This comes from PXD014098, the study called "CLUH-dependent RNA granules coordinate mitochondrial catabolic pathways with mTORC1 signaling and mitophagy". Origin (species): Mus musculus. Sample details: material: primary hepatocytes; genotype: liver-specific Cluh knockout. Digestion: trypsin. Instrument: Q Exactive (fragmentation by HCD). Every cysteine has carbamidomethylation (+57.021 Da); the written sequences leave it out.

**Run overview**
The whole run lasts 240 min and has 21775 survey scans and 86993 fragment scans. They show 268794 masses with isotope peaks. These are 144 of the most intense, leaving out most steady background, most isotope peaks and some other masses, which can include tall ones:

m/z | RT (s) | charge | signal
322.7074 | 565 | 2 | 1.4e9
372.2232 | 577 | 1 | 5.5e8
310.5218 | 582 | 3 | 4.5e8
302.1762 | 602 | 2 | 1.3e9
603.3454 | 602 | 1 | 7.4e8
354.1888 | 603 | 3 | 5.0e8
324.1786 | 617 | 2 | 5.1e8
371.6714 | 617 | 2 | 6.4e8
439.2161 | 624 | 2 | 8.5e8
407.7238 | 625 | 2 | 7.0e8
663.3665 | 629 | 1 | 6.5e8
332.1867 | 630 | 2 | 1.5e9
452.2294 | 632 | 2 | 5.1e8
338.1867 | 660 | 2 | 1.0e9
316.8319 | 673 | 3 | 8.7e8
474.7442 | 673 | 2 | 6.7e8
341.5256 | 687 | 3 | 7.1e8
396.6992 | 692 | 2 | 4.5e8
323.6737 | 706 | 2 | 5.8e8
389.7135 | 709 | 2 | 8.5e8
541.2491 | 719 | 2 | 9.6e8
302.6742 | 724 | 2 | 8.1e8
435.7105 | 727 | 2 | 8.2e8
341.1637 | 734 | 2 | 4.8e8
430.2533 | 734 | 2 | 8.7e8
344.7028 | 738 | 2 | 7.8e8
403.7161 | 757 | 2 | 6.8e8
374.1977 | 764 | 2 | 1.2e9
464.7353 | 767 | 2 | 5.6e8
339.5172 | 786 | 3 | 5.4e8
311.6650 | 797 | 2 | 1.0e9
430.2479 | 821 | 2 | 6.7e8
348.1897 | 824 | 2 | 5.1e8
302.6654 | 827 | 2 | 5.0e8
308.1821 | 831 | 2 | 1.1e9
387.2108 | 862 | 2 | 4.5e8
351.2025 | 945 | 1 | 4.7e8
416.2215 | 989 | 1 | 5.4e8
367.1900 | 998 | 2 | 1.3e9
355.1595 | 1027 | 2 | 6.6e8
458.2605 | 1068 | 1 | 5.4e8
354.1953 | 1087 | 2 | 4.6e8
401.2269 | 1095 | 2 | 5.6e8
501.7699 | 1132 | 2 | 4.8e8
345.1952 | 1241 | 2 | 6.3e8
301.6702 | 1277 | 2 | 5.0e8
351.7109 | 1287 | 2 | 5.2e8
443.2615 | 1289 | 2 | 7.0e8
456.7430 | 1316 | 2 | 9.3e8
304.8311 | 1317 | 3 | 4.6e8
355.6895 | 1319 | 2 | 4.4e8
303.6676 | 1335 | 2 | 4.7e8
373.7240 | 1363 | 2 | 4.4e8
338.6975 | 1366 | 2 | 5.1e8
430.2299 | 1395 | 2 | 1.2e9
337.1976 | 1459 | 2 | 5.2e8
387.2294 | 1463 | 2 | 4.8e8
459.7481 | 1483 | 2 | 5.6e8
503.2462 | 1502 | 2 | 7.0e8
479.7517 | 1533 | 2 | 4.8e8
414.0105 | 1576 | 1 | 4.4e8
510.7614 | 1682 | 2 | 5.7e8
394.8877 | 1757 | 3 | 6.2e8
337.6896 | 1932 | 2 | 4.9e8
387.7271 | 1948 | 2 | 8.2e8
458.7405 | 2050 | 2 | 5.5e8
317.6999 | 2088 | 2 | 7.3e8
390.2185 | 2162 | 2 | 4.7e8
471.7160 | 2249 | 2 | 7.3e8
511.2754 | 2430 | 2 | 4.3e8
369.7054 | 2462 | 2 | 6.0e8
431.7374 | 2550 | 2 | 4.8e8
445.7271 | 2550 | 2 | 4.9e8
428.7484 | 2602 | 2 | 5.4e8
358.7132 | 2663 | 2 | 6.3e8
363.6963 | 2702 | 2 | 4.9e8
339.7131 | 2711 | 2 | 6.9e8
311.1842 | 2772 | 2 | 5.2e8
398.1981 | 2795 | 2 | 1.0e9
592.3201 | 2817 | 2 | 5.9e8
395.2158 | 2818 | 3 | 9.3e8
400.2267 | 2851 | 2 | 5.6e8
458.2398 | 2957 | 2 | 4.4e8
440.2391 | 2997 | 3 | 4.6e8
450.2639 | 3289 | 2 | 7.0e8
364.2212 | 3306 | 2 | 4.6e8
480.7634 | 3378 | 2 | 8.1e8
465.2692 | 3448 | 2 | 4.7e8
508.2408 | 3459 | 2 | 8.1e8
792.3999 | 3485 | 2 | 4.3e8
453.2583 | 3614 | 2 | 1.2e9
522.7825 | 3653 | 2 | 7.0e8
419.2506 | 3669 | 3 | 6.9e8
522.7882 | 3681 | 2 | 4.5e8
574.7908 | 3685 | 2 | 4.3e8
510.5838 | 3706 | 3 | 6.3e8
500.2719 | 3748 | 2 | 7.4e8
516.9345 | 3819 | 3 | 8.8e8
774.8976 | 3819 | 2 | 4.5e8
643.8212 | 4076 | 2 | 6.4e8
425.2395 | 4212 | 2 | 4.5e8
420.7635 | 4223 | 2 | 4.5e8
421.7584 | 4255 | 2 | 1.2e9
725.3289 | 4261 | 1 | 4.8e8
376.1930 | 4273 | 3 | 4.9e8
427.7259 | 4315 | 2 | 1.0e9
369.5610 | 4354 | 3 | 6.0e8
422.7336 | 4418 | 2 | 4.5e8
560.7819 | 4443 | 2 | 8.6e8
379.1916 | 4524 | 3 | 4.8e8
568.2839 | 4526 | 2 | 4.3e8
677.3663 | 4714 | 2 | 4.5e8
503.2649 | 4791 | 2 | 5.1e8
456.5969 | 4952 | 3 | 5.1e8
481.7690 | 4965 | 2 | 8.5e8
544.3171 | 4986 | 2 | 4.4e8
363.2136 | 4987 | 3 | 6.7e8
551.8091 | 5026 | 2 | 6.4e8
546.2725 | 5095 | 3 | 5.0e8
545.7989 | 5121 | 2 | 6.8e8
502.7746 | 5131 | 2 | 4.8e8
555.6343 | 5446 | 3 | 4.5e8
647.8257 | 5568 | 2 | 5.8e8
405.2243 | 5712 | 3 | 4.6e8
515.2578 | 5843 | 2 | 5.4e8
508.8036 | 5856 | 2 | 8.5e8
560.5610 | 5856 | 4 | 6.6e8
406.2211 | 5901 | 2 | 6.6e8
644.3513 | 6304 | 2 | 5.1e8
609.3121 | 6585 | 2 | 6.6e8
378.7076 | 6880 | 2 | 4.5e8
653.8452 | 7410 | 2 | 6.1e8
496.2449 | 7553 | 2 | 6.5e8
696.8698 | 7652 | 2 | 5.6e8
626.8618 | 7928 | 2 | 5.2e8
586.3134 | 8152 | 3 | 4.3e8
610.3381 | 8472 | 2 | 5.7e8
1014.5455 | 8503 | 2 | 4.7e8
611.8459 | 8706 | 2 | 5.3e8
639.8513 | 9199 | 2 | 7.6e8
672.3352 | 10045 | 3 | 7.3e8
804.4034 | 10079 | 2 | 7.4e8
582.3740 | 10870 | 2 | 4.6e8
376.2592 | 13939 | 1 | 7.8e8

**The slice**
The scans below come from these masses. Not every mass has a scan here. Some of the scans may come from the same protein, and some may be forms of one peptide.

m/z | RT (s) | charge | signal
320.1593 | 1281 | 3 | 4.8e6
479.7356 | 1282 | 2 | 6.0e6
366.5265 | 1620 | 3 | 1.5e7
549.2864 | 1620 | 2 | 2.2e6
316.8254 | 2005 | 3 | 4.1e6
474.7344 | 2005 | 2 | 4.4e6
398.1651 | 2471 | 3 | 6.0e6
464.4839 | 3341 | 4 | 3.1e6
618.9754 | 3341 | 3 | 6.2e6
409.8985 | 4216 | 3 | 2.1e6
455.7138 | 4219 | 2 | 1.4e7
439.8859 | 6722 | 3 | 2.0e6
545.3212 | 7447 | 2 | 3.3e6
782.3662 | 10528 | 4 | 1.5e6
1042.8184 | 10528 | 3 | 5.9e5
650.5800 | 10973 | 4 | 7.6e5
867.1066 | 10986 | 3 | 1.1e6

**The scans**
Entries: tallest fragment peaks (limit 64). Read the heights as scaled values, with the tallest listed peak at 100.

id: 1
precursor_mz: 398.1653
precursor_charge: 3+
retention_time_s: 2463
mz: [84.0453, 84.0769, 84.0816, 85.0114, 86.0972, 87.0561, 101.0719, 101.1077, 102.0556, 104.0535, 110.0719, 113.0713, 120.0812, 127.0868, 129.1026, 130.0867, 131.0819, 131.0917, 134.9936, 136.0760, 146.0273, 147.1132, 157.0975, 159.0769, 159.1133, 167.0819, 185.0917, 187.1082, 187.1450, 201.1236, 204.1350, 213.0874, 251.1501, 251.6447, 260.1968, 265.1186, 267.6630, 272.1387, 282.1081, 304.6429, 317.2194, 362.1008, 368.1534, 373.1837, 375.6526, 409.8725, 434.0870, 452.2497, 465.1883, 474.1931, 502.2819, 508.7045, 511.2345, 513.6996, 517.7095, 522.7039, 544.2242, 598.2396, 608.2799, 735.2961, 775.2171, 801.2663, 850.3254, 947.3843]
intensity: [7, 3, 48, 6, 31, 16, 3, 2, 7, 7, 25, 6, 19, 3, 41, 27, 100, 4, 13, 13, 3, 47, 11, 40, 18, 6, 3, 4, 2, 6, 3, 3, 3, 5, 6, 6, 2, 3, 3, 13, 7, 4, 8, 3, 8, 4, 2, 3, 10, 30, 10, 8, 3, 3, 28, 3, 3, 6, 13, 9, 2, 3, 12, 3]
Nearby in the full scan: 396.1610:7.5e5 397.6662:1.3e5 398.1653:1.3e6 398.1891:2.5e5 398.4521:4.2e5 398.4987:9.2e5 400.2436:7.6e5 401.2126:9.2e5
Fragment matches: no ion series assigned
Peptide candidates: unassigned

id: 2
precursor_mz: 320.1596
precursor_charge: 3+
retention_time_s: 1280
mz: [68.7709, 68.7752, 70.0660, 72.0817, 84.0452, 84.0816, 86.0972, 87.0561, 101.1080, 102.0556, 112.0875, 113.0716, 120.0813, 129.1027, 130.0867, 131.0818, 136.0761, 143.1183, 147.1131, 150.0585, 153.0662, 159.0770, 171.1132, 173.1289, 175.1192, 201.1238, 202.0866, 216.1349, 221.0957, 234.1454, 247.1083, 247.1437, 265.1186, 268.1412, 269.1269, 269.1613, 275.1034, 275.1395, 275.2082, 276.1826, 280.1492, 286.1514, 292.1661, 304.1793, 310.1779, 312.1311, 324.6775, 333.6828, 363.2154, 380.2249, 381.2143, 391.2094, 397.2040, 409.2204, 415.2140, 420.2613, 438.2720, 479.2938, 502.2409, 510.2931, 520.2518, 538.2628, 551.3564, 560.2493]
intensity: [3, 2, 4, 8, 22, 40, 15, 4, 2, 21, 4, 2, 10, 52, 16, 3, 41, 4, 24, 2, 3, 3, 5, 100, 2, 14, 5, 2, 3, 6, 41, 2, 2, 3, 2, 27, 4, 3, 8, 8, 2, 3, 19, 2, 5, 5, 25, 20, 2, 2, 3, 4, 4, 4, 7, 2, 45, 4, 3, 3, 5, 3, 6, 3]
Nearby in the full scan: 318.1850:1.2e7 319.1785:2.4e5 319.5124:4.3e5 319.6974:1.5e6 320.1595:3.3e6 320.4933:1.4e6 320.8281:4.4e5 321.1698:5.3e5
Fragment matches: 147.1131 = y1 +K, 234.1454 = y2 +S, 381.2143 = y3 +F, 269.1613 = y4^2 +R, 333.6828 = y5^2 +E, 415.2140 = y6^2 +Y, 129.1027 = y1-18, 130.0867 = y1-17, 216.1349 = y2-18, 324.6775 = y5-18^2, 275.1034 = b2-18, 560.2493 = b4-18, 102.0556 = a1, 265.1186 = a2, 391.2094 = internal RFS, 520.2518 = internal ERFS, 84.0452 = Imm-E-18, 84.0816 = Imm-K-17, 101.1080 = Imm-K, 112.0875 = Imm-R-17, 120.0813 = Imm-F, 136.0761 = Imm-Y
Peptide candidates:
#1 EYERFSK - near certain

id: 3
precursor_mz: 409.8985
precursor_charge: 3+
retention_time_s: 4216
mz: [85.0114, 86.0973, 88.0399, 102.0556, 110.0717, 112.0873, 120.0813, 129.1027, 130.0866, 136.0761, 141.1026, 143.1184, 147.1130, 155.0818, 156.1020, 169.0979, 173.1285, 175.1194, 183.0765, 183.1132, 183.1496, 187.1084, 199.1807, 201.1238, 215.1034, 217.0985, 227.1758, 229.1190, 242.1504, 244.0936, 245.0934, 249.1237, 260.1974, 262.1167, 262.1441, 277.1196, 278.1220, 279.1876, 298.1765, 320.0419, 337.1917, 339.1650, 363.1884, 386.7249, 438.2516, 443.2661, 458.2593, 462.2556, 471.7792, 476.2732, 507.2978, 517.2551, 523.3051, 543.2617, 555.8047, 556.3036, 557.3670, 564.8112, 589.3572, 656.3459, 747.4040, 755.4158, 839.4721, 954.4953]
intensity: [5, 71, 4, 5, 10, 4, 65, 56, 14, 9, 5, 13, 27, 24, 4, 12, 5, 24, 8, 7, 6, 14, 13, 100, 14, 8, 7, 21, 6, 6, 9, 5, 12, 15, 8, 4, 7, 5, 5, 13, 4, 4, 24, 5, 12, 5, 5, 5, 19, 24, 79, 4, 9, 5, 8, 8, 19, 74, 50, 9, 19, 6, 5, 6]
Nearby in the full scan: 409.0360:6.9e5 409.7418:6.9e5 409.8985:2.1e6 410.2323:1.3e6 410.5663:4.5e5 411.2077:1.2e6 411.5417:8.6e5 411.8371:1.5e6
Fragment matches: 175.1194 = y1 +R, 337.1917 = y5^2, 386.7249 = y6^2 +V, 443.2661 = y7^2 +L, 471.7792 = y8^2 +G, 507.2978 = y9^2 +A, 564.8112 = y10^2 +D, 215.1034 = b2 +VD, 543.2617 = y4-17, 656.3459 = y5-17, 755.4158 = y6-17, 555.8047 = y10-18^2, 556.3036 = y10-17^2, 187.1084 = a2, 242.1504 = internal AGL, 244.0936 = internal DAG, 86.0973 = Imm-L/I, 88.0399 = Imm-D, 112.0873 = Imm-R-17
Peptide candidates:
#1 VDAGLVLNRDR - near certain

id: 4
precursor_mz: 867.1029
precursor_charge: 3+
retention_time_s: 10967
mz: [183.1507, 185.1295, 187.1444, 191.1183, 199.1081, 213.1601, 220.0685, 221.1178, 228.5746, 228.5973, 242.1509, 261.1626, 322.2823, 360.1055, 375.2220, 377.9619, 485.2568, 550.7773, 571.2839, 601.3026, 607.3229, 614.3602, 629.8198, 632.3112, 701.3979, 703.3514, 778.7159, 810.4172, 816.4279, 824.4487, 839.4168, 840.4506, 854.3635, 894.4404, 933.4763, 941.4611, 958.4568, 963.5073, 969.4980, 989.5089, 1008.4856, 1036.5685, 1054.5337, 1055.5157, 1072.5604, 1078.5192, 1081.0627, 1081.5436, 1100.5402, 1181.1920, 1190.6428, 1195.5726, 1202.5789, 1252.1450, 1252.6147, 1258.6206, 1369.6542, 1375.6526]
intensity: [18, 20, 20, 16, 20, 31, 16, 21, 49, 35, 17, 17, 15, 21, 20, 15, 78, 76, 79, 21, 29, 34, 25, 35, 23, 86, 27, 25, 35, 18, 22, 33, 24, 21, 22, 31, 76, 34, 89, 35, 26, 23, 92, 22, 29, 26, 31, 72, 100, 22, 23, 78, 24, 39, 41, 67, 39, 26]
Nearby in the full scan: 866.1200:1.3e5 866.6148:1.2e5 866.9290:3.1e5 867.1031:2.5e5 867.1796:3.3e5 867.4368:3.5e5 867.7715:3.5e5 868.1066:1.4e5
Fragment matches: 375.2220 = y3 +LDK, 941.4611 = y8, 1054.5337 = y9 +L, 601.3026 = y10^2 +F, 1258.6206 = y11 +G, 629.8198 = y11^2, 614.3602 = b6, 840.4506 = b8 +PE, 969.4980 = b9 +E, 485.2568 = b9^2, 1100.5402 = b10 +M, 550.7773 = b10^2, 607.3229 = b11^2 +L, 1369.6542 = y12-17
Peptide candidates:
#1 SLRAVSPEEMLQGFLNNNSHLDK - very likely

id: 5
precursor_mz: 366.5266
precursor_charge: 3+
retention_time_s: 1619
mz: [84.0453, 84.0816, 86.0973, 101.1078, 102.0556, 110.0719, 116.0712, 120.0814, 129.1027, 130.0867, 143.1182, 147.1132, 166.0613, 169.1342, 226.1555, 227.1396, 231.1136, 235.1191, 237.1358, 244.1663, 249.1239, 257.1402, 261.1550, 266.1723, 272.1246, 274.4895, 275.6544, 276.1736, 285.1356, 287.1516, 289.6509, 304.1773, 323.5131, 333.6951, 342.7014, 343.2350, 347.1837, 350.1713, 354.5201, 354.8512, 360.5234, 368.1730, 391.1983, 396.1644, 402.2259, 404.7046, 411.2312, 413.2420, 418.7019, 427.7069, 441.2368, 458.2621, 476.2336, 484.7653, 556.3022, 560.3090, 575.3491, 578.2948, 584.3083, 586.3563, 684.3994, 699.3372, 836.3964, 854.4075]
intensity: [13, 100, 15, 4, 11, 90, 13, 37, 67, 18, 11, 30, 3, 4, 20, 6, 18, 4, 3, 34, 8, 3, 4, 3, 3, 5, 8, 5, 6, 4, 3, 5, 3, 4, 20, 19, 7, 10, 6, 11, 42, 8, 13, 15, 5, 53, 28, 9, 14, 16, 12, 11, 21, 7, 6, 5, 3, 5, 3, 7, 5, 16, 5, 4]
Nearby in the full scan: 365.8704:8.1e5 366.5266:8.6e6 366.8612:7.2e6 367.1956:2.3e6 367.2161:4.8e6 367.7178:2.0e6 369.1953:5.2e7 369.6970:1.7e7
Fragment matches: 147.1132 = y1 +K, 244.1663 = y2 +P, 684.3994 = y5 +FRH, 342.7014 = y5^2, 411.2312 = y6^2 +H, 274.4895 = y6^3, 484.7653 = y7^2 +F, 323.5131 = y7^3, 854.4075 = b6, 427.7069 = b6^2, 476.2336 = b7^2 +P, 129.1027 = y1-18, 130.0867 = y1-17, 226.1555 = y2-18, 227.1396 = y2-17, 396.1644 = b3-18, 272.1246 = b4-18^2, 699.3372 = b5-18, 350.1713 = b5-18^2, 836.3964 = b6-18, 418.7019 = b6-18^2, 102.0556 = a1, 249.1239 = a2, 360.5234 = parent-18^3, 235.1191 = internal HP, 257.1402 = internal FH-28, 285.1356 = internal FH, 304.1773 = internal FR, 441.2368 = internal HFR, 578.2948 = internal HFRH, 84.0453 = Imm-E-18, 84.0816 = Imm-K-17, 101.1078 = Imm-K, 110.0719 = Imm-H, 120.0814 = Imm-F
Peptide candidates:
#1 EFHFRHPK - near certain

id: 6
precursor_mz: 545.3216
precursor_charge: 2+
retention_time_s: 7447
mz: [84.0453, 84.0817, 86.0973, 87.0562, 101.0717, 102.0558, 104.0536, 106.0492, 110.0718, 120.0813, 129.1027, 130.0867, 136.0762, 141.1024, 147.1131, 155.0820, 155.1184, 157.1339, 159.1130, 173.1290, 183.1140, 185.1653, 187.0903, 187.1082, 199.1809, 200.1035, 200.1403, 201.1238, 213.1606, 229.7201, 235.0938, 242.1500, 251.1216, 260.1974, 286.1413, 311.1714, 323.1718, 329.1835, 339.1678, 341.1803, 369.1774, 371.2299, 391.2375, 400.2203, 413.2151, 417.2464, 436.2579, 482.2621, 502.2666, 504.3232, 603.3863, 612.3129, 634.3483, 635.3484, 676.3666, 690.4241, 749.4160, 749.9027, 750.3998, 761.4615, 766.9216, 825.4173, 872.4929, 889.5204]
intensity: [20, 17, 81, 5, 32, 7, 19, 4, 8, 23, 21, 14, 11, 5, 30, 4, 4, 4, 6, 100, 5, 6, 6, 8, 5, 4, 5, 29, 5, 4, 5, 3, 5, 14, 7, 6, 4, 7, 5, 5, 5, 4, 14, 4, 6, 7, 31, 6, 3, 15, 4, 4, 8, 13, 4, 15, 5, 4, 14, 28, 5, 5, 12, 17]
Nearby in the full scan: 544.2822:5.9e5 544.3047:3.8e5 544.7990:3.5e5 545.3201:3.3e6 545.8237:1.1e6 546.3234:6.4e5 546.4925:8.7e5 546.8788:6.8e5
Fragment matches: 147.1131 = y1 +K, 260.1974 = y2 +I, 391.2375 = y3 +M, 504.3232 = y4 +L, 603.3863 = y5 +V, 690.4241 = y6 +S, 761.4615 = y7 +A, 889.5204 = y8 +Q, 201.1238 = b2 +SL, 329.1835 = b3 +Q, 400.2203 = b4 +A, 129.1027 = y1-18, 130.0867 = y1-17, 872.4929 = y8-17, 436.2579 = y8-18^2, 183.1140 = b2-18, 311.1714 = b3-18, 173.1290 = a2, 159.1130 = internal SV-28, 185.1653 = internal VL-28, 187.1082 = internal SV, 200.1035 = internal QA, 213.1606 = internal VL, 242.1500 = internal LQ, 371.2299 = internal ASVL, 84.0453 = Imm-Q-17, 84.0817 = Imm-K-17, 86.0973 = Imm-L/I, 101.0717 = Imm-Q, 104.0536 = Imm-M
Peptide candidates:
#1 SLQASVLMIK - near certain

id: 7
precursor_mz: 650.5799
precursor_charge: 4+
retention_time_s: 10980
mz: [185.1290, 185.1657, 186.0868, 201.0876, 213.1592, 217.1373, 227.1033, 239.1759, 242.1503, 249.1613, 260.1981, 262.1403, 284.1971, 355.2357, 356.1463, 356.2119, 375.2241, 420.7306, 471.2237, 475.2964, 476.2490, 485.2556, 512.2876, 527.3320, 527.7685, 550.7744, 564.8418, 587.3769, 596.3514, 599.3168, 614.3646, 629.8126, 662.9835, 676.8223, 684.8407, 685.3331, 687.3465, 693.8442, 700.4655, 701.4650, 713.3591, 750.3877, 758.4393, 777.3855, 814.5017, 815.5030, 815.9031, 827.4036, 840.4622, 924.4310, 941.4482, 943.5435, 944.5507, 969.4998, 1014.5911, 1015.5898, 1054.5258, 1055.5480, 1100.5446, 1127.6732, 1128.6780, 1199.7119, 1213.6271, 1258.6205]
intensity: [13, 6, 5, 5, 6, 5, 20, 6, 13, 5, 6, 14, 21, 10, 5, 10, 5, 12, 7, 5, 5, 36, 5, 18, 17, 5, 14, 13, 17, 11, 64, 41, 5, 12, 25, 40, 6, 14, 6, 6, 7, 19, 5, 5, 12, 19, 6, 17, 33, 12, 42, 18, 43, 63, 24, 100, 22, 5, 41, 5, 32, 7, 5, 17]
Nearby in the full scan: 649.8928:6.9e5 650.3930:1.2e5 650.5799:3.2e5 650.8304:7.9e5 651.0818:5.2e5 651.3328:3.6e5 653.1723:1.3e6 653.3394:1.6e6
Same neutral mass as scan 4, at another charge and at about the same time. Recurring here: scan 4's b9^2, b10, b10^2, y3, y8, y9, y11 and y11^2.
Fragment matches: 262.1403 = y2 +DK, 375.2241 = y3 +L, 512.2876 = y4 +H, 599.3168 = y5 +S, 713.3591 = y6 +N, 827.4036 = y7 +N, 941.4482 = y8 +N, 471.2237 = y8^2, 1054.5258 = y9 +L, 527.7685 = y9^2, 1258.6205 = y11 +GF, 629.8126 = y11^2, 693.8442 = y12^2 +Q, 750.3877 = y13^2 +L, 815.9031 = y14^2 +M, 527.3320 = b5, 614.3646 = b6 +S, 356.2119 = b7^2 +P, 840.4622 = b8 +E, 420.7306 = b8^2, 969.4998 = b9 +E, 485.2556 = b9^2, 1100.5446 = b10 +M, 550.7744 = b10^2, 1213.6271 = b11 +L, 684.8407 = y12-18^2, 685.3331 = y12-17^2, 596.3514 = b6-18, 476.2490 = b9-18^2, 186.0868 = internal QG, 227.1033 = internal PE, 242.1503 = internal LQ, 356.1463 = internal PEE
Peptide candidates:
#1 SLRAVSPEEMLQGFLNNNSHLDK - near certain

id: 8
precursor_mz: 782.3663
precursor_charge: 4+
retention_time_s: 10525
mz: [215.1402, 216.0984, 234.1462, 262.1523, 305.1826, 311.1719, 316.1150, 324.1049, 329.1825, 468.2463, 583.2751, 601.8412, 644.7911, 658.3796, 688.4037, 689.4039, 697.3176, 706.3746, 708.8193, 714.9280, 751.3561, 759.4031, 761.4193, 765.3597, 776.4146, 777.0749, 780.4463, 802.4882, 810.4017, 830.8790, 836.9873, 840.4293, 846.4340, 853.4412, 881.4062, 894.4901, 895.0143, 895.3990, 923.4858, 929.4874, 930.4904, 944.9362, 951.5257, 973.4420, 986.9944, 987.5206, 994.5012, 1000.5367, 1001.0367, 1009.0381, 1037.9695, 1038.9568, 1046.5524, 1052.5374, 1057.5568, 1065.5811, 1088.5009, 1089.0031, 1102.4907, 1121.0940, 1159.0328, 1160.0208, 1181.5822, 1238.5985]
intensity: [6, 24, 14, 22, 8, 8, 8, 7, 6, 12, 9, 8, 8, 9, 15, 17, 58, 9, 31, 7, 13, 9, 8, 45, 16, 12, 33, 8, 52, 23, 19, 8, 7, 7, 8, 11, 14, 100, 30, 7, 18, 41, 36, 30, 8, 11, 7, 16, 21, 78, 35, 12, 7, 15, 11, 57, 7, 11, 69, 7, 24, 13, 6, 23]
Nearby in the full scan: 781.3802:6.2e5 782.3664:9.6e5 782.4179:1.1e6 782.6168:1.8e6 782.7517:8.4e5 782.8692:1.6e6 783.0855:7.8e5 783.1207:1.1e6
Fragment matches: 234.1462 = y2 +SK, 305.1826 = y3 +A, 468.2463 = y4 +Y, 583.2751 = y5 +D, 697.3176 = y6 +N, 810.4017 = y7 +I, 923.4858 = y8 +L, 1052.5374 = y9 +E, 1181.5822 = y10 +E, 1238.5985 = y11 +G, 644.7911 = b10^2, 708.8193 = b11^2 +Q, 765.3597 = b12^2 +I, 830.8790 = b13^2 +M, 895.3990 = b14^2 +E, 944.9362 = b15^2 +V, 973.4420 = b16^2 +G, 1037.9695 = b17^2 +E, 1102.4907 = b18^2 +E, 1159.0328 = b19^2 +L, 316.1150 = internal GEE
Peptide candidates:
#1 WREENSRNSEQIMEVGEELINDYASK - near certain

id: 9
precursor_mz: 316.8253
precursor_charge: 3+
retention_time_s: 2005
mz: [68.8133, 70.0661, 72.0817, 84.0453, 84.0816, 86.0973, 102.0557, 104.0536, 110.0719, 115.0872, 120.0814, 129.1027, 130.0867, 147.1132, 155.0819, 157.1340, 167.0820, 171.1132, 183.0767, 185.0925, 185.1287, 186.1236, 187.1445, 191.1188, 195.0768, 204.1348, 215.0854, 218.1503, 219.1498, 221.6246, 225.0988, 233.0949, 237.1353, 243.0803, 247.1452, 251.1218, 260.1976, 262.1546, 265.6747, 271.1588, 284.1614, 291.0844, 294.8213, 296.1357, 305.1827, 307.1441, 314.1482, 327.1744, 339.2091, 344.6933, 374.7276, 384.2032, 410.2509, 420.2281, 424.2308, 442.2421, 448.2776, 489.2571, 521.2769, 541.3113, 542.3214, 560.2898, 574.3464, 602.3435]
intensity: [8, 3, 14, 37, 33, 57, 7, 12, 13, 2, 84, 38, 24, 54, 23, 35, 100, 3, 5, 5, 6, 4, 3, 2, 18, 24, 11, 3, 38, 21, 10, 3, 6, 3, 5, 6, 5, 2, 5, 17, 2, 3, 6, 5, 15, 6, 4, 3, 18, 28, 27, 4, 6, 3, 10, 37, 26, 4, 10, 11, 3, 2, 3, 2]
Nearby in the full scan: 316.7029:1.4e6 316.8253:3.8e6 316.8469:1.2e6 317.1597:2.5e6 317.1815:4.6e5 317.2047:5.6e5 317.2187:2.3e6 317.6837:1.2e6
Fragment matches: 147.1132 = y1 +K, 218.1503 = y2 +A, 305.1827 = y3 +S, 442.2421 = y4 +H, 221.6246 = y4^2, 541.3113 = y5 +V, 271.1588 = y5^2, 344.6933 = y6^2 +F, 129.1027 = y1-18, 130.0867 = y1-17, 424.2308 = y4-18, 262.1546 = y5-18^2, 243.0803 = b2-18, 102.0557 = a1, 233.0949 = a2, 296.1357 = internal HSA, 384.2032 = internal FVH, 72.0817 = Imm-V, 84.0453 = Imm-E-18, 84.0816 = Imm-K-17, 104.0536 = Imm-M, 110.0719 = Imm-H, 120.0814 = Imm-F
Peptide candidates:
#1 EMFVHSAK - near certain

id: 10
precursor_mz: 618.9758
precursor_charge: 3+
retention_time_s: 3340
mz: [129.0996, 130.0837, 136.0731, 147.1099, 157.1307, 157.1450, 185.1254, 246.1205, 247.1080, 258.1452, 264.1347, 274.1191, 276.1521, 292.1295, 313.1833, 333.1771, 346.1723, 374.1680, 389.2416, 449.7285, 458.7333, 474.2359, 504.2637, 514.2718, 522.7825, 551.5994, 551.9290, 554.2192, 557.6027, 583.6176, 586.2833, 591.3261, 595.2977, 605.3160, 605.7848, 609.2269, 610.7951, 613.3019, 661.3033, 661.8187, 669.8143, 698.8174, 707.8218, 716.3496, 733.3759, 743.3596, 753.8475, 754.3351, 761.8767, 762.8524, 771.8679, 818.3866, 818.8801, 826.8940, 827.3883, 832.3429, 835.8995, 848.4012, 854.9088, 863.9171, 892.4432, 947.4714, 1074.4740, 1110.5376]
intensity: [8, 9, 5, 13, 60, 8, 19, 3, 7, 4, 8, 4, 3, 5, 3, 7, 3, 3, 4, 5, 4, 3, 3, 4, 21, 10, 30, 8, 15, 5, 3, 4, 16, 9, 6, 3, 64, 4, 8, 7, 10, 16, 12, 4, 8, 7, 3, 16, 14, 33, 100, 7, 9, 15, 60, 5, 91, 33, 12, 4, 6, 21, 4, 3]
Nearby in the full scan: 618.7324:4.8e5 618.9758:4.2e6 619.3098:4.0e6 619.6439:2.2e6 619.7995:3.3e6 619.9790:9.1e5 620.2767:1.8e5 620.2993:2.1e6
Fragment matches: 147.1099 = y1 +K, 333.1771 = y3 +AD, 522.7825 = y9^2, 661.8187 = y11^2 +YD, 743.3596 = y12^2 +Y, 771.8679 = y13^2 +G, 835.8995 = y14^2 +Q, 557.6027 = y14^3, 892.4432 = y15^2 +L, 595.2977 = y15^3, 185.1254 = b2 +AL, 313.1833 = b3 +Q, 761.8767 = b13^2, 854.9088 = b15^2 +AD, 130.0837 = y1-17, 514.2718 = y9-17^2, 762.8524 = y13-18^2, 826.8940 = y14-18^2, 827.3883 = y14-17^2, 157.1307 = a2, 613.3019 = parent-17^3, 136.0731 = Imm-Y
Peptide candidates:
#1 ALQGYYDVRRANDADK - near certain

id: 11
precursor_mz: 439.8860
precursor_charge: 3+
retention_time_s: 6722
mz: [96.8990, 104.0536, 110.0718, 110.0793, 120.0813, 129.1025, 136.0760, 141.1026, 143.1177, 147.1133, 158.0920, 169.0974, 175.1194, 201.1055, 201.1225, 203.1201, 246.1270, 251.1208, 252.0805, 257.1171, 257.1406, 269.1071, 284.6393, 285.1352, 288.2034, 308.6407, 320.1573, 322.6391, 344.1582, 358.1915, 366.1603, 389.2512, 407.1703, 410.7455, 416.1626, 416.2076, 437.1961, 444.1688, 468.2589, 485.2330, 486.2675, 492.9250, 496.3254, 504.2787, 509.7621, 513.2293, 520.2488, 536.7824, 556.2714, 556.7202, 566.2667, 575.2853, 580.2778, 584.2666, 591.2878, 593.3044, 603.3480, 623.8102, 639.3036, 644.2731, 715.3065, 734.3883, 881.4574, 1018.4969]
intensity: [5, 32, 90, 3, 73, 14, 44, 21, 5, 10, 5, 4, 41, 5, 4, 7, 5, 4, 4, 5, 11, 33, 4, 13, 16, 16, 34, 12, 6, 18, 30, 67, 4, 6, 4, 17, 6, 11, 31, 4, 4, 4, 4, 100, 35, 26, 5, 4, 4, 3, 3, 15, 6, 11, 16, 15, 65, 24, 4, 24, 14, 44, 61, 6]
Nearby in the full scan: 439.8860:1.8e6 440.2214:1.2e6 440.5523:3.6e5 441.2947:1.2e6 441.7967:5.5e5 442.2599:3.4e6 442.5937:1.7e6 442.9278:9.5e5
Fragment matches: 175.1194 = y1 +R, 288.2034 = y2 +L, 389.2512 = y3 +T, 504.2787 = y4 +D, 603.3480 = y5 +V, 734.3883 = y6 +M, 881.4574 = y7 +F, 509.7621 = y8^2 +H, 575.2853 = y9^2 +M, 623.8102 = y10^2 +P, 416.2076 = y10^3, 169.0974 = b2 +AP, 437.1961 = b4 +MH, 584.2666 = b5 +F, 715.3065 = b6 +M, 158.0920 = y1-17, 486.2675 = y4-18, 141.1026 = a2, 556.2714 = a5, 257.1406 = internal HF-28, 269.1071 = internal MH, 285.1352 = internal HF, 366.1603 = internal PMH, 513.2293 = internal PMHF, 644.2731 = internal PMHFM, 104.0536 = Imm-M, 110.0718 = Imm-H, 120.0813 = Imm-F
Peptide candidates:
#1 APMHFMVDTLR - near certain

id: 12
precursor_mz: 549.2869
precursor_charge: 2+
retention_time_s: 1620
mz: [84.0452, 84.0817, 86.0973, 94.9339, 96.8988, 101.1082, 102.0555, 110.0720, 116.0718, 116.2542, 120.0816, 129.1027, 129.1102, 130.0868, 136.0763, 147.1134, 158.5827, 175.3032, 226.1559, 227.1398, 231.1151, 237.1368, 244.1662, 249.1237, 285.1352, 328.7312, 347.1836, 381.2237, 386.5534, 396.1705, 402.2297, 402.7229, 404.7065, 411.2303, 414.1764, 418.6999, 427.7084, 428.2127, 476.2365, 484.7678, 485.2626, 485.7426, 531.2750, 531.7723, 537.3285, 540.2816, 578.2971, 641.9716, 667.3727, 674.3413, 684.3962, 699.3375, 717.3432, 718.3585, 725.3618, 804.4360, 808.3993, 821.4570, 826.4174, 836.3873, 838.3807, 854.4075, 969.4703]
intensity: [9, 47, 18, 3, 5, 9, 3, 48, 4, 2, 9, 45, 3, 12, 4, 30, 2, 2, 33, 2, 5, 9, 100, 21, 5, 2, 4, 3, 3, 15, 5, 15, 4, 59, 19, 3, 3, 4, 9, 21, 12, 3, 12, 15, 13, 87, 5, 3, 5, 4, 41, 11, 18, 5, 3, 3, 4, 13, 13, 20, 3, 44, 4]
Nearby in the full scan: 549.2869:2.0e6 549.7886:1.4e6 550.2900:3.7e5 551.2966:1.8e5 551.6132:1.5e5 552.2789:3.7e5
Same neutral mass as scan 5, at another charge and at about the same time. Recurring here: that scan's b6, b6^2, b7^2, y1, y2, y5, y6^2 and y7^2.
Fragment matches: 147.1134 = y1 +K, 244.1662 = y2 +P, 381.2237 = y3 +H, 537.3285 = y4 +R, 684.3962 = y5 +F, 821.4570 = y6 +H, 411.2303 = y6^2, 484.7678 = y7^2 +F, 414.1764 = b3 +EFH, 717.3432 = b5 +FR, 854.4075 = b6 +H, 427.7084 = b6^2, 476.2365 = b7^2 +P, 129.1027 = y1-18, 130.0868 = y1-17, 226.1559 = y2-18, 227.1398 = y2-17, 667.3727 = y5-17, 804.4360 = y6-17, 402.7229 = y6-17^2, 396.1705 = b3-18, 699.3375 = b5-18, 836.3873 = b6-18, 418.6999 = b6-18^2, 102.0555 = a1, 249.1237 = a2, 826.4174 = a6, 540.2816 = parent-18^2, 285.1352 = internal FH, 578.2971 = internal HFRH, 84.0452 = Imm-E-18, 84.0817 = Imm-K-17, 101.1082 = Imm-K, 110.0720 = Imm-H, 120.0816 = Imm-F
Peptide candidates:
#1 EFHFRHPK - near certain

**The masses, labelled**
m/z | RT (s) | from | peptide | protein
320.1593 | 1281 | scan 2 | EYERFSK | Ddx39b (or a close relative)
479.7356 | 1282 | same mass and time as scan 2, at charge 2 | EYERFSK | Ddx39b (or a close relative)
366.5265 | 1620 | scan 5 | EFHFRHPK | Bnip3l
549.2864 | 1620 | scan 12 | EFHFRHPK | Bnip3l
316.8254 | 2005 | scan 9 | EMFVHSAK | Serhl
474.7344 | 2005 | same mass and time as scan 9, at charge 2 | EMFVHSAK | Serhl
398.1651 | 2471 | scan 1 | unknown | -
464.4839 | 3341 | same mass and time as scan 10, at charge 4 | ALQGYYDVRRANDADK | Serhl
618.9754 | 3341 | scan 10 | ALQGYYDVRRANDADK | Serhl
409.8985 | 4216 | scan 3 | VDAGLVLNRDR | Serhl
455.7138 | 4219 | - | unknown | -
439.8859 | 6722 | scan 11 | APMHFMVDTLR | Serhl
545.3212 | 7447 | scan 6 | SLQASVLMIK | Serhl
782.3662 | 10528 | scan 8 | WREENSRNSEQIMEVGEELINDYASK | Emc2
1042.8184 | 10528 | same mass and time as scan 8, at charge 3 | WREENSRNSEQIMEVGEELINDYASK | Emc2
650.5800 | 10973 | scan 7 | SLRAVSPEEMLQGFLNNNSHLDK | Serhl
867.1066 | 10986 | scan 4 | SLRAVSPEEMLQGFLNNNSHLDK | Serhl

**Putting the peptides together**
- Scans 3, 4, 6, 7, 9, 10 and 11: 6 peptides of Serine hydrolase-like protein (Serhl, Q9EPB5). These scans cover residues 161-183, 197-207 and 222-266 of its 311 residues.